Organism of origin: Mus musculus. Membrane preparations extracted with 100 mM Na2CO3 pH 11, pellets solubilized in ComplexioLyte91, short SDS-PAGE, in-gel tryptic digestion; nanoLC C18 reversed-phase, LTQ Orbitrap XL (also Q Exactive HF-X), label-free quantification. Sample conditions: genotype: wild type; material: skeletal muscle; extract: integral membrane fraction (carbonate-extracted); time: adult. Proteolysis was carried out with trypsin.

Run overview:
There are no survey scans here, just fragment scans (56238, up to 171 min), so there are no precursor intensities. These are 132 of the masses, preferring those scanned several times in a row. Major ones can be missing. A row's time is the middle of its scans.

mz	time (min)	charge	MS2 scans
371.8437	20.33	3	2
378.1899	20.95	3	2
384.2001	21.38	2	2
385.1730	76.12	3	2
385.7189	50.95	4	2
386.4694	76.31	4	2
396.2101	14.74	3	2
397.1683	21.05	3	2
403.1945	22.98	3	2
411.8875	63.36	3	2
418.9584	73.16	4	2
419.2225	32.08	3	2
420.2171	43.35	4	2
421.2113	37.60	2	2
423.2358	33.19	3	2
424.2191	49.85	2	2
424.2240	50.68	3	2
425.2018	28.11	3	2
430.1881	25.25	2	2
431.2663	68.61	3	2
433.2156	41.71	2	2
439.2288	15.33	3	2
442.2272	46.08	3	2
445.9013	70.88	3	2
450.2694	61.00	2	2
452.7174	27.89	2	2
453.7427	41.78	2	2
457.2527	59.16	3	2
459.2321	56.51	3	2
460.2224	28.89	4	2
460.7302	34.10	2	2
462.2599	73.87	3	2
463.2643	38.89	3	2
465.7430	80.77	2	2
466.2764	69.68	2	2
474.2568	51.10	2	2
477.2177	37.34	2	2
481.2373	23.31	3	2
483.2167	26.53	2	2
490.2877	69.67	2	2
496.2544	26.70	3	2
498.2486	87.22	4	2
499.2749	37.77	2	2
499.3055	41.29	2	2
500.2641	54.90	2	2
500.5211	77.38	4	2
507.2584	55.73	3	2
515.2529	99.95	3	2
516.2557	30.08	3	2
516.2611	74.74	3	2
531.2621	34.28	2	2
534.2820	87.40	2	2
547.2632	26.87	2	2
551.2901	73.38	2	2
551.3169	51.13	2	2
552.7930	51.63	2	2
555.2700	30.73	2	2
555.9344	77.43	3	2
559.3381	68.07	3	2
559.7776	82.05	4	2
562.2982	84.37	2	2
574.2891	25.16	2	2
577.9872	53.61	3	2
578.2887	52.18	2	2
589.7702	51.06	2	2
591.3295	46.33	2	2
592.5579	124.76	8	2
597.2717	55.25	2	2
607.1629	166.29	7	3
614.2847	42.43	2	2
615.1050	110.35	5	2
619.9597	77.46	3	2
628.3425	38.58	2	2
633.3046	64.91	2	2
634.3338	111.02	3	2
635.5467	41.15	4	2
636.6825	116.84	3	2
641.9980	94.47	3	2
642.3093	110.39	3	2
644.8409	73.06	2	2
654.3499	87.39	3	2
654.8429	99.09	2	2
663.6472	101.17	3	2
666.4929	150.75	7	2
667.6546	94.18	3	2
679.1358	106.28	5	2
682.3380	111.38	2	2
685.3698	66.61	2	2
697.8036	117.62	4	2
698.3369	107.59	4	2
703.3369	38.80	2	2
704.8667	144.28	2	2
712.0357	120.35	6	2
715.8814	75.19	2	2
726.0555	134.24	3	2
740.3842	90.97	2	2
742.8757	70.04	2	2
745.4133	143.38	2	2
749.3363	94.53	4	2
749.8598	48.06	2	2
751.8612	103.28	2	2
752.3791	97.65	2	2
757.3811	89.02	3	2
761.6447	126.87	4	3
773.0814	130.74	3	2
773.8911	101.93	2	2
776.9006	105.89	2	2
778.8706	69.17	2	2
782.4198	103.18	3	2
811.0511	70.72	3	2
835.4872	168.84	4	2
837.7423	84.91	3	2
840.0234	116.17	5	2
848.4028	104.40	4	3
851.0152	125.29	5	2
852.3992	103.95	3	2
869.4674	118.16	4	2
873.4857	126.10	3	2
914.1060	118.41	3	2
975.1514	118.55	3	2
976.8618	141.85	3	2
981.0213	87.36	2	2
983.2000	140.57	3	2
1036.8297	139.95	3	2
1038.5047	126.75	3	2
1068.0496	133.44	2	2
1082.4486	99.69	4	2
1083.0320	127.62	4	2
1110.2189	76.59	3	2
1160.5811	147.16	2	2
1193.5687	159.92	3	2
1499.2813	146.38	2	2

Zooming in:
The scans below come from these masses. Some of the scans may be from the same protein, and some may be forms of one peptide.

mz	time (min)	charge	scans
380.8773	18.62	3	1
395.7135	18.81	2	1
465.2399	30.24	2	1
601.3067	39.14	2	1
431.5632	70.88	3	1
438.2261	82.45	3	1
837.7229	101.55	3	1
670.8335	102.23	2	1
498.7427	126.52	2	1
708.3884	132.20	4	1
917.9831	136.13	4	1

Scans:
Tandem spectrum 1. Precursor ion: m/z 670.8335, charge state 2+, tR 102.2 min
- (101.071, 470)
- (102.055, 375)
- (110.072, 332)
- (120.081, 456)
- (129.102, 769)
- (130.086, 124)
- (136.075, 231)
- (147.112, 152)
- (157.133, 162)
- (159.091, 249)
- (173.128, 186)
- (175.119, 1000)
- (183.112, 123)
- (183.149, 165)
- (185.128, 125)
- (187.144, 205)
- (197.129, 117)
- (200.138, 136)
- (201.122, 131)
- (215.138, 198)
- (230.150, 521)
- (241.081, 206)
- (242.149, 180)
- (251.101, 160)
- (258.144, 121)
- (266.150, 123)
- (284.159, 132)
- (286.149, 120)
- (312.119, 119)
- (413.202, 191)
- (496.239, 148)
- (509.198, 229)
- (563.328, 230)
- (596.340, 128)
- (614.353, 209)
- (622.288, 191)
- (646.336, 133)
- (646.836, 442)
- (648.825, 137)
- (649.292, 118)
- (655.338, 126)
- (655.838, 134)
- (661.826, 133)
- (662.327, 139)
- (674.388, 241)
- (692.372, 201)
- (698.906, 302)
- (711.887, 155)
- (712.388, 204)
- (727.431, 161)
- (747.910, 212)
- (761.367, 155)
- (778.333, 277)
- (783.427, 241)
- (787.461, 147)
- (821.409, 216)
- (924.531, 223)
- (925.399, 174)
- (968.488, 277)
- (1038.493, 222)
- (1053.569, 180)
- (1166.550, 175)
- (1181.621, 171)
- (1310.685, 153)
Potential peptides:
1) S[Formyl]TRFEEFLQR	low, 45%
2) ST[Formyl]RFEEFLQR	very low, 25%
3) [Formyl]-STRFEEFLQR	very low, 15%
Positional isomers that this scan does not fully resolve.
From: 2-oxoglutarate dehydrogenase complex component E1 (Ogdh, Q60597)
Identified fragments (first sequence): imm(Q) = 101.071 | imm(E) = 102.055 | imm(F) = 120.081 | y1 = 175.119 | y2-NH3 = 286.149 | y4 = 563.328 | b5 = 649.292 | p-H2O++ = 661.826 | p-NH3++ = 662.327 | y5 = 692.372 | b6 = 778.333 | y6 = 821.409 | b7 = 925.399 | y7 = 968.488 | b8 = 1038.493 | b9 = 1166.550

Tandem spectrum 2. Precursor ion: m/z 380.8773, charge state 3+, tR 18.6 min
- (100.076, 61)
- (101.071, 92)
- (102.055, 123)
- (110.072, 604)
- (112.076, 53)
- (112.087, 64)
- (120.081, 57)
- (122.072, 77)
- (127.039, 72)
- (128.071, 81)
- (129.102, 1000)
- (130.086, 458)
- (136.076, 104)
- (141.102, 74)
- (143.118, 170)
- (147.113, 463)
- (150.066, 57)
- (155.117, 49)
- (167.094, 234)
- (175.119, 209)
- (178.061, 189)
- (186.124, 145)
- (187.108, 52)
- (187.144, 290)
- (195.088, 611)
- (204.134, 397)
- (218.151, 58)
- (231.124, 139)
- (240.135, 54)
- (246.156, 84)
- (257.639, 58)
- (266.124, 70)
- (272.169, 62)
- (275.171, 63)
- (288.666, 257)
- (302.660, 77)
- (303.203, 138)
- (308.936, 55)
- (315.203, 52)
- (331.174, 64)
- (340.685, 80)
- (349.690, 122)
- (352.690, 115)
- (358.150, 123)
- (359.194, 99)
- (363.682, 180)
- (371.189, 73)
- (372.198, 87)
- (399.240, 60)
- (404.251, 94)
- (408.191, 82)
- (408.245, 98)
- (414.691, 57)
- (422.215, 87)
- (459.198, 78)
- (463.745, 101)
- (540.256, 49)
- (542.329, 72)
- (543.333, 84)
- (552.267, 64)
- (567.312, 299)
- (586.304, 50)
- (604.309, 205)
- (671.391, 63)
Potential peptides:
1) TLGKHPVSC[Propionamide]K	moderate, 70%
From: Hydroxyacyl-coenzyme A dehydrogenase, mitochondrial (Hadh, Q61425), if the peptide is right
Identified fragments: imm(H) = 110.072 | y1-H2O = 129.102 | y1-NH3 = 130.086 | y1 = 147.113 | a2 = 187.144 | y5++ = 302.660 | y6++ = 371.189 | y3 = 408.191 | y8++ = 463.745 | y5-H2O = 586.304 | y5 = 604.309

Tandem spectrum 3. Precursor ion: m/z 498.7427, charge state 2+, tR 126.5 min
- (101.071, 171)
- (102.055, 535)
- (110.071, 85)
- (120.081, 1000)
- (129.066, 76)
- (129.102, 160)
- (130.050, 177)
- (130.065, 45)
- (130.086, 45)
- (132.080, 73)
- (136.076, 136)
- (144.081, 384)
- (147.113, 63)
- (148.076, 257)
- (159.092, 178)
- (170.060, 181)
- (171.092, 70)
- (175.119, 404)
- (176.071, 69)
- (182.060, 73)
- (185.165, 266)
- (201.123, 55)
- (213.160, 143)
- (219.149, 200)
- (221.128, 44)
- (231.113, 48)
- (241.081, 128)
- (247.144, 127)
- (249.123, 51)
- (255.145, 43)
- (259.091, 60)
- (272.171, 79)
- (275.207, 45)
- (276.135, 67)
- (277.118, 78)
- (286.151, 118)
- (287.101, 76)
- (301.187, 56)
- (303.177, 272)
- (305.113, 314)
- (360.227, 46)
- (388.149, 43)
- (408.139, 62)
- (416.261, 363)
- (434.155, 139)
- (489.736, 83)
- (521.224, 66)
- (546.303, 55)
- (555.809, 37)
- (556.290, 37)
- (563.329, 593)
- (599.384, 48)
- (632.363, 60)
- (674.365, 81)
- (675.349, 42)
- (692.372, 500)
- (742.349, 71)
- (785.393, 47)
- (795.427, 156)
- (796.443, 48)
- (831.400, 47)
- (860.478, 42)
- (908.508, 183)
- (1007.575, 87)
Potential peptides:
1) [Formyl]-FEEFLQR	moderate, 70%
From: 2-oxoglutarate dehydrogenase complex component E1 (Ogdh, Q60597), if the peptide is right
Identified fragments: imm(Q) = 101.071 | imm(E) = 102.055 | imm(F) = 120.081 | a1 = 148.076 | y1 = 175.119 | b1 = 176.071 | internal-EE-H2O = 241.081 | internal-EE = 259.091 | a2 = 277.118 | y2-NH3 = 286.151 | b2-H2O = 287.101 | y2 = 303.177 | b2 = 305.113 | y3 = 416.261 | b3 = 434.155 | p-H2O++ = 489.736 | y4-NH3 = 546.303 | y4 = 563.329 | y5-H2O = 674.365 | y5-NH3 = 675.349 | y5 = 692.372

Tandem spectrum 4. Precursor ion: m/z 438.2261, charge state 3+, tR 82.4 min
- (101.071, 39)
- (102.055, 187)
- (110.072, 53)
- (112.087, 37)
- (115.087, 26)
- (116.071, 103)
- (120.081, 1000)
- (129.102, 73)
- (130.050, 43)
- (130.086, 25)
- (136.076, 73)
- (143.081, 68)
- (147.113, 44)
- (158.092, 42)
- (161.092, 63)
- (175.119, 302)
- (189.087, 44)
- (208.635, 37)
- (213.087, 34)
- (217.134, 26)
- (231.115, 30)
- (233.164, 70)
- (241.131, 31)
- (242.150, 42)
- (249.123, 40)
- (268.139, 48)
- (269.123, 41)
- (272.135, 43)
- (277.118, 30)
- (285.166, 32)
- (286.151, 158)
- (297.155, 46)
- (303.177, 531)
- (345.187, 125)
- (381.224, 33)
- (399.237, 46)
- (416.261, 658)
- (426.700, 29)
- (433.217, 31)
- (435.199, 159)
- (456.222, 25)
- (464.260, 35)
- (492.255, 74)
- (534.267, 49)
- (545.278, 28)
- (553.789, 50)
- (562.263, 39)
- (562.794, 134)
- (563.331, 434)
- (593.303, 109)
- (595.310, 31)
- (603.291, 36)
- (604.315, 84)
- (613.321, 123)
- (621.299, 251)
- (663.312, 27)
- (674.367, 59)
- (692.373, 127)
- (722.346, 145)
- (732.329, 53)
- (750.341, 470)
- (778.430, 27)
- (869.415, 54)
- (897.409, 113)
Potential peptides:
1) STRFEEFLQR	very high, 99%
From: 2-oxoglutarate dehydrogenase complex component E1 (Ogdh, Q60597)
Identified fragments: imm(Q) = 101.071 | imm(E) = 102.055 | imm(R-NH3) = 112.087 | imm(F) = 120.081 | y1-NH3 = 158.092 | a2 = 161.092 | y1 = 175.119 | b2 = 189.087 | y3++ = 208.635 | internal-LQ = 242.150 | internal-FE-CO = 249.123 | internal-FE = 277.118 | y2-H2O = 285.166 | y2-NH3 = 286.151 | y2 = 303.177 | b3 = 345.187 | y3-NH3 = 399.237 | y3 = 416.261 | internal-RFE = 433.217 | a4 = 464.260 | b4 = 492.255 | internal-TRFE = 534.267 | y8-H2O++ = 553.789 | internal-RFEE = 562.263 | y8++ = 562.794 | y4 = 563.331 | a5 = 593.303 | b5-H2O = 603.291 | y9-H2O++ = 604.315 | y9++ = 613.321 | b5 = 621.299 | y5-H2O = 674.367 | y5 = 692.373 | a6 = 722.346 | b6-H2O = 732.329 | b6 = 750.341 | a7 = 869.415 | b7 = 897.409

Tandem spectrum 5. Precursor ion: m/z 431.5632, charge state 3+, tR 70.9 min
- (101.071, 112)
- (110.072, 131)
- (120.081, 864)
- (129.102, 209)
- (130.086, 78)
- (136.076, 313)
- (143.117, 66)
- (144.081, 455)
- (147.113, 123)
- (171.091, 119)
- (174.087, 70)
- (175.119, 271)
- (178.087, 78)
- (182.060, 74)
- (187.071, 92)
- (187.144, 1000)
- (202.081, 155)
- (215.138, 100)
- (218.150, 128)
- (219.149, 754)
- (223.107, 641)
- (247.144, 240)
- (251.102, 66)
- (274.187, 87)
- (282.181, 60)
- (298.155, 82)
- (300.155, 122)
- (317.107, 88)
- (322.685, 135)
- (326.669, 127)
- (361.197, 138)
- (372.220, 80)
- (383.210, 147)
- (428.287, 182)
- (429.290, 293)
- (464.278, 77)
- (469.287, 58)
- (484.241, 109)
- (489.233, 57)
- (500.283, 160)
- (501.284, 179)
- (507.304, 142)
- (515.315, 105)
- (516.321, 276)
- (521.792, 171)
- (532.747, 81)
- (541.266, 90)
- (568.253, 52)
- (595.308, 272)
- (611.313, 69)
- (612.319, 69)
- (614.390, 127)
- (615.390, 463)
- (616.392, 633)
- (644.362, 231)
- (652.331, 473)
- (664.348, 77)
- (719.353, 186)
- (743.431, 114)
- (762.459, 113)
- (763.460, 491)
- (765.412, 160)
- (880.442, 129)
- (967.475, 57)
Potential peptides:
1) SYDALVHFGKR	very high, 99%
From: Receptor expression-enhancing protein (Reep1, A0A1D5RLF1)
Identified fragments: imm(H) = 110.072 | imm(F) = 120.081 | imm(Y) = 136.076 | y1 = 175.119 | a2 = 223.107 | b2 = 251.102 | internal-DAL = 300.155 | y5++ = 322.685 | y6++ = 372.220 | y8++ = 464.278 | y4 = 507.304 | y9++ = 521.792 | y5 = 644.362 | y6 = 743.431
Likely co-fragmented peptide: TLNSDLGPHWR (3+, m/z 432.55): b2 = 215.138 | y2 = 361.197 | y4 = 595.308 | y5 = 652.331 | y6 = 765.412 | y7 = 880.442 | y8 = 967.475

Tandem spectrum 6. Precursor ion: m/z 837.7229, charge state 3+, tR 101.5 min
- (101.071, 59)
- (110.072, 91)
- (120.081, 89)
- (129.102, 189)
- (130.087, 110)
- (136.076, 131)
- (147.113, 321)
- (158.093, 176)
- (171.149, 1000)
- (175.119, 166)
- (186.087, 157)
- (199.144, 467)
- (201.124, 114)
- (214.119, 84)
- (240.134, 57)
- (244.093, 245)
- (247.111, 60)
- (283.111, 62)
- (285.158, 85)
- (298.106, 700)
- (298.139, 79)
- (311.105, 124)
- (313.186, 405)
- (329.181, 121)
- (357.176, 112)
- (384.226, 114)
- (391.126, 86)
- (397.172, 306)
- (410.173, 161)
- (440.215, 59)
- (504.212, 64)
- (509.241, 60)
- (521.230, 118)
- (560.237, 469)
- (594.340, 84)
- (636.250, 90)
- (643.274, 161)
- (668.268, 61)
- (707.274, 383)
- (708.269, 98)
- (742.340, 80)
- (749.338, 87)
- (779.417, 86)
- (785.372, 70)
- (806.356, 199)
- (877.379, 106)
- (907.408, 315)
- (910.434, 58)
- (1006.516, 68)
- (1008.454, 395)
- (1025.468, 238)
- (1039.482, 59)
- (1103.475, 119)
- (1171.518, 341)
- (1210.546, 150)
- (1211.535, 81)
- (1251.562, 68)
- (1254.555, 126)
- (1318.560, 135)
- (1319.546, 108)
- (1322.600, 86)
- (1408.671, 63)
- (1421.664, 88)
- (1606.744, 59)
Potential peptides:
1) VVNAPIFHVNSDDPEAVM[Oxidation]YVC[Trioxidation]K	high, 90%
From: 2-oxoglutarate dehydrogenase complex component E1 (Ogdh, Q60597)
Identified fragments: imm(H) = 110.072 | imm(F) = 120.081 | y1-H2O = 129.102 | y1-NH3 = 130.087 | imm(Y) = 136.076 | y1 = 147.113 | internal-NA-CO = 158.093 | a2 = 171.149 | internal-NA = 186.087 | b2 = 199.144 | internal-VN = 214.119 | internal-VM[Oxidation] = 247.111 | internal-M[Oxidation]Y-CO = 283.111 | internal-VNA = 285.158 | y2 = 298.106 | internal-PEA = 298.139 | internal-M[Oxidation]Y = 311.105 | b3 = 313.186 | b4 = 384.226 | y3 = 397.172 | internal-VM[Oxidation]Y = 410.173 | internal-VM[Oxidation]YV = 509.241 | y4 = 560.237 | internal-PIFHV = 594.340 | y5-CH4SO = 643.274 | y5 = 707.274 | y6-CH4SO = 742.340 | y7 = 877.379 | y9-CH4SO = 1039.482 | y9 = 1103.475

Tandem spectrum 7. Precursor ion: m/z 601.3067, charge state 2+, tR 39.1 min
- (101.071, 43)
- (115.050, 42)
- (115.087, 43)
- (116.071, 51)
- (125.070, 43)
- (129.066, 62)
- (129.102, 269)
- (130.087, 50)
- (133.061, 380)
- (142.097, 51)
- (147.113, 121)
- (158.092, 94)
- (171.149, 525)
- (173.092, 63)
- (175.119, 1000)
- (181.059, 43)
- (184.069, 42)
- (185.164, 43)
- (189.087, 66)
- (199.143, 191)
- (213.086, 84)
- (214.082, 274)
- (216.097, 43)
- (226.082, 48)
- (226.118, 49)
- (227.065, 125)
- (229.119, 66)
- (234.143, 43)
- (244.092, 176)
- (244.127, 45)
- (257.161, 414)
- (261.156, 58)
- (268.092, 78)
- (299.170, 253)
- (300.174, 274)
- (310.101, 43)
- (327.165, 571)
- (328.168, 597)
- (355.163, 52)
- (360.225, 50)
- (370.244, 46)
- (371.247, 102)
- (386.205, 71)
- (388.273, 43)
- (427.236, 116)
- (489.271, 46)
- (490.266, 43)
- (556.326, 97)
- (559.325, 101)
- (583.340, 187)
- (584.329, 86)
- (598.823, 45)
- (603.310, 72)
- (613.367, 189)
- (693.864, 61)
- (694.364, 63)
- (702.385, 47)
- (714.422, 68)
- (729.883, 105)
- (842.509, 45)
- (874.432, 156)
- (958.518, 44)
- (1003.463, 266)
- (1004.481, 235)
Potential peptides:
1) VVEGDVNEGGVK	very high, 99%
From: Receptor expression-enhancing protein (Reep1, A0A1D5RLF1)
Identified fragments: y1-H2O = 129.102 | y1-NH3 = 130.087 | y1 = 147.113 | a2 = 171.149 | b2 = 199.143 | y4 = 360.225 | y5 = 489.271 | y6 = 603.310 | y7 = 702.385 | y9 = 874.432 | y10 = 1003.463

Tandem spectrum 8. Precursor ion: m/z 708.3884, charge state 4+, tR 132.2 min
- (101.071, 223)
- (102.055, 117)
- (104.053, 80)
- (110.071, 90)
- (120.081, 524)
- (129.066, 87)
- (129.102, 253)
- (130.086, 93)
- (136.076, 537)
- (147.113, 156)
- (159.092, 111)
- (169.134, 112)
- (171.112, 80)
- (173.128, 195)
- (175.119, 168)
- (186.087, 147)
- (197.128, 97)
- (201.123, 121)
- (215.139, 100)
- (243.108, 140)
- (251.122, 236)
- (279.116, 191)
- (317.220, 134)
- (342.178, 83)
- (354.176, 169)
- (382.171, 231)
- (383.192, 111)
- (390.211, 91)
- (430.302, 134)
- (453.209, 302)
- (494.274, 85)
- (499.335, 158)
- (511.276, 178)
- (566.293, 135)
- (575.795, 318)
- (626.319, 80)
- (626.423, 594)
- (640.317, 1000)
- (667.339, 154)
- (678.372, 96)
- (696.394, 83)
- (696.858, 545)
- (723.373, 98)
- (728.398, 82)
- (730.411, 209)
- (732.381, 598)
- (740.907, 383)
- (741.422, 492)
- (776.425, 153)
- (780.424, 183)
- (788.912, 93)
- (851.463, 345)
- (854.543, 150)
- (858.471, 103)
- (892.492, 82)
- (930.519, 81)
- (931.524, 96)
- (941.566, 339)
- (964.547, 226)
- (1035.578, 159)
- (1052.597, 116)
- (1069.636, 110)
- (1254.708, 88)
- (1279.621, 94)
Potential peptides:
1) LREHAATLEEELALGQQSLDPVLGLK	very high, 99%
From: Protein O-linked-mannose beta-1,4-N-acetylglucosaminyltransferase 2 (Pomgnt2, Q8BW41)
Identified fragments: imm(Q) = 101.071 | imm(E) = 102.055 | imm(H) = 110.071 | y1-H2O = 129.102 | y1-NH3 = 130.086 | y1 = 147.113 | internal-PV-CO = 169.134 | internal-LG = 171.112 | internal-SL-CO = 173.128 | internal-GQ = 186.087 | internal-PV = 197.128 | internal-SL = 201.123 | internal-TL = 215.139 | y3 = 317.220 | b7++ = 390.211 | y4 = 430.302 | b9++ = 511.276 | b10++ = 575.795 | y6 = 626.423 | b11++ = 640.317 | b6 = 678.372 | b12++ = 696.858 | b13-H2O++ = 723.373 | b13++ = 732.381 | b14++ = 788.912 | y8 = 854.543 | b8 = 892.492 | y9 = 941.566 | y10-NH3 = 1052.597 | y10 = 1069.636 | y12 = 1254.708 | b11 = 1279.621

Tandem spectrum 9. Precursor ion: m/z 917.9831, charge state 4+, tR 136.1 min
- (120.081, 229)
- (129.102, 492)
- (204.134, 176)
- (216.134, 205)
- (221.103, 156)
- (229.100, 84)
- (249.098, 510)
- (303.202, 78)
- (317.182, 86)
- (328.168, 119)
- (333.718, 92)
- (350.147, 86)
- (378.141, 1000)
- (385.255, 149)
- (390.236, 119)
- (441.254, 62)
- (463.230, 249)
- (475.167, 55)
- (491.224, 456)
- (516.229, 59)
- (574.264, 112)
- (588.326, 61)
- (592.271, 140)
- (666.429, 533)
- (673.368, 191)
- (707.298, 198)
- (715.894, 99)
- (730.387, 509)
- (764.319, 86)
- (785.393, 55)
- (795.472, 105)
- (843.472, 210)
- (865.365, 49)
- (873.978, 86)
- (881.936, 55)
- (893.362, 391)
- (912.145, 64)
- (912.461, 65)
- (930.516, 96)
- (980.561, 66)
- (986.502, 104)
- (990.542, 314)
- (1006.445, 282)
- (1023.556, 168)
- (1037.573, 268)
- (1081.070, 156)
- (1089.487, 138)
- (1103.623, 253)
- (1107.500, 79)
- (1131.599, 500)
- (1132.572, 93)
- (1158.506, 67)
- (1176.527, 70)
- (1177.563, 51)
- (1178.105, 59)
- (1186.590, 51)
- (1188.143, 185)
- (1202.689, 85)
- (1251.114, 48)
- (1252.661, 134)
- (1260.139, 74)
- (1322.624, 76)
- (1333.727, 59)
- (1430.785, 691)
Potential peptides:
1) LGFYGLHESDLDKVFHLPTTTFIGGQEPALPLR	high, 90%
From: 2-oxoglutarate dehydrogenase complex component E1 (Ogdh, Q60597)
Identified fragments: imm(F) = 120.081 | y6++ = 333.718 | y3 = 385.255 | b4-H2O = 463.230 | y6 = 666.429 | y7 = 795.472 | y9 = 980.561 | b17++ = 986.502 | y10 = 1037.573 | b21++ = 1186.590 | b22++ = 1260.139

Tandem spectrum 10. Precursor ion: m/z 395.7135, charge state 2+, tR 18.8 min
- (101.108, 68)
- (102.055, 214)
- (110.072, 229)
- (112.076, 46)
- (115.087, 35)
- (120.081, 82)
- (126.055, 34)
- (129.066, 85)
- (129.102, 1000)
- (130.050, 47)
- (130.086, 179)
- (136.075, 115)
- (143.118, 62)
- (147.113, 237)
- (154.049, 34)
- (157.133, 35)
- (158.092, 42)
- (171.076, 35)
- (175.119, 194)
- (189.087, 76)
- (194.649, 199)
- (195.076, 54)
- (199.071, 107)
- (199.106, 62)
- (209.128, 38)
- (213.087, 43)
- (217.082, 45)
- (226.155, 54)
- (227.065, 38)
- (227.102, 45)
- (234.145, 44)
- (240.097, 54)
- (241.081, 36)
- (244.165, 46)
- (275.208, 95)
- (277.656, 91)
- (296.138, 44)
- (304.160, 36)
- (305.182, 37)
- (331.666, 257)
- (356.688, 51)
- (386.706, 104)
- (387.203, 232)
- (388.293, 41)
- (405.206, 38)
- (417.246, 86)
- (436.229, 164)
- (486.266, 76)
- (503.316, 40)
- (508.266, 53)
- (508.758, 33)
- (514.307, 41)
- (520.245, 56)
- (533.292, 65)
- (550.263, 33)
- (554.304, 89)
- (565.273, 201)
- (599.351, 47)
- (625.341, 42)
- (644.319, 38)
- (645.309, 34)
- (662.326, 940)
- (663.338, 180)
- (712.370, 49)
Potential peptides:
1) KPEGGFR	high, 95%
From: Plasma membrane calcium-transporting ATPase 4 (Atp2b4, Q6Q477)
Identified fragments: a1 = 101.108 | imm(E) = 102.055 | imm(F) = 120.081 | y1-NH3 = 158.092 | y1 = 175.119 | b2-NH3 = 209.128 | b2 = 226.155 | y6++ = 331.666 | p-H2O++ = 386.706 | p-NH3++ = 387.203 | y4 = 436.229 | y5 = 565.273 | y6-H2O = 644.319 | y6 = 662.326
Likely co-fragmented peptide: EQDTSAHLER (3+, m/z 395.85): y2 = 304.160 | y3 = 417.246 | y4 = 554.304 | y5 = 625.341 | y6 = 712.370

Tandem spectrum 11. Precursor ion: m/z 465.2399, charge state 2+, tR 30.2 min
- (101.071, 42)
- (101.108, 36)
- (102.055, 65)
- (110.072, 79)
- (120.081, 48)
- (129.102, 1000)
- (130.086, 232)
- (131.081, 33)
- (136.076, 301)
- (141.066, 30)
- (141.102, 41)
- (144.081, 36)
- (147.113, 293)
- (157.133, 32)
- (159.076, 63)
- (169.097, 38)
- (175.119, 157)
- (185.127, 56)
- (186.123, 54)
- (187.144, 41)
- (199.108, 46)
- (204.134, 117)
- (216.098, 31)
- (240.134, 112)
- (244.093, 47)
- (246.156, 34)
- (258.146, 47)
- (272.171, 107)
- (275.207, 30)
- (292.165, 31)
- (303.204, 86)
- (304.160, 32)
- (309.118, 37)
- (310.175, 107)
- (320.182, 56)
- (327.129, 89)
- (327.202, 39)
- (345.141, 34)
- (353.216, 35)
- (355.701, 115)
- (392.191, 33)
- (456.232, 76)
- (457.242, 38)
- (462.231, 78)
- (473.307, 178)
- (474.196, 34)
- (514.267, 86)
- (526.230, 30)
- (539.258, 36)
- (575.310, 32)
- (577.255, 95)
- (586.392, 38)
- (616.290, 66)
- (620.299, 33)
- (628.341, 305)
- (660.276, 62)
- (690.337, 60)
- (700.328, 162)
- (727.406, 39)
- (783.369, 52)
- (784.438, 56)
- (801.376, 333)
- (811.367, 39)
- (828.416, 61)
Potential peptides:
1) KTGEGFYK	very high, 99%
From: Hydroxyacyl-coenzyme A dehydrogenase, mitochondrial (Hadh, Q61425)
Identified fragments: a1 = 101.108 | imm(E) = 102.055 | imm(F) = 120.081 | y1-H2O = 129.102 | y1-NH3 = 130.086 | imm(Y) = 136.076 | y1 = 147.113 | internal-GEG = 244.093 | y2-H2O = 292.165 | y2 = 310.175 | internal-TGEG = 345.141 | b7++ = 392.191 | p-H2O++ = 456.232 | y3 = 457.242 | y4 = 514.267 | b6 = 620.299 | y6 = 700.328 | b7 = 783.369 | y7 = 801.376

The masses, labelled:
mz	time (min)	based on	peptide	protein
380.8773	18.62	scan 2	TLGKHPVSC[Propionamide]K (uncertain)	Hadh, if the peptide is right
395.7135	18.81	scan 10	KPEGGFR	Atp2b4
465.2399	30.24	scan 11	KTGEGFYK	Hadh
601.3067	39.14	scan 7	VVEGDVNEGGVK	Reep1
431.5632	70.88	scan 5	SYDALVHFGKR	Reep1
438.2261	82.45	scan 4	STRFEEFLQR	Ogdh
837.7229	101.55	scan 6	VVNAPIFHVNSDDPEAVM[Oxidation]YVC[Trioxidation]K	Ogdh
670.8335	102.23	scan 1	S[Formyl]TRFEEFLQR (site uncertain)	Ogdh
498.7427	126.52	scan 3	[Formyl]-FEEFLQR (uncertain)	Ogdh, if the peptide is right
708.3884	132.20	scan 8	LREHAATLEEELALGQQSLDPVLGLK	Pomgnt2
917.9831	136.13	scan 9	LGFYGLHESDLDKVFHLPTTTFIGGQEPALPLR	Ogdh

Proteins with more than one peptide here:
- Scans 1, 4, 6 and 9: 3 peptides of 2-oxoglutarate dehydrogenase complex component E1 (Ogdh, Q60597). These scans cover residues 172-204, 261-270 and 467-488 of its 1023 residues. Scan 3 may belong here too.
- Scans 5 and 7: 2 peptides of Receptor expression-enhancing protein (Reep1, A0A1D5RLF1). These scans cover residues 114-124 and 211-222 of its 284 residues.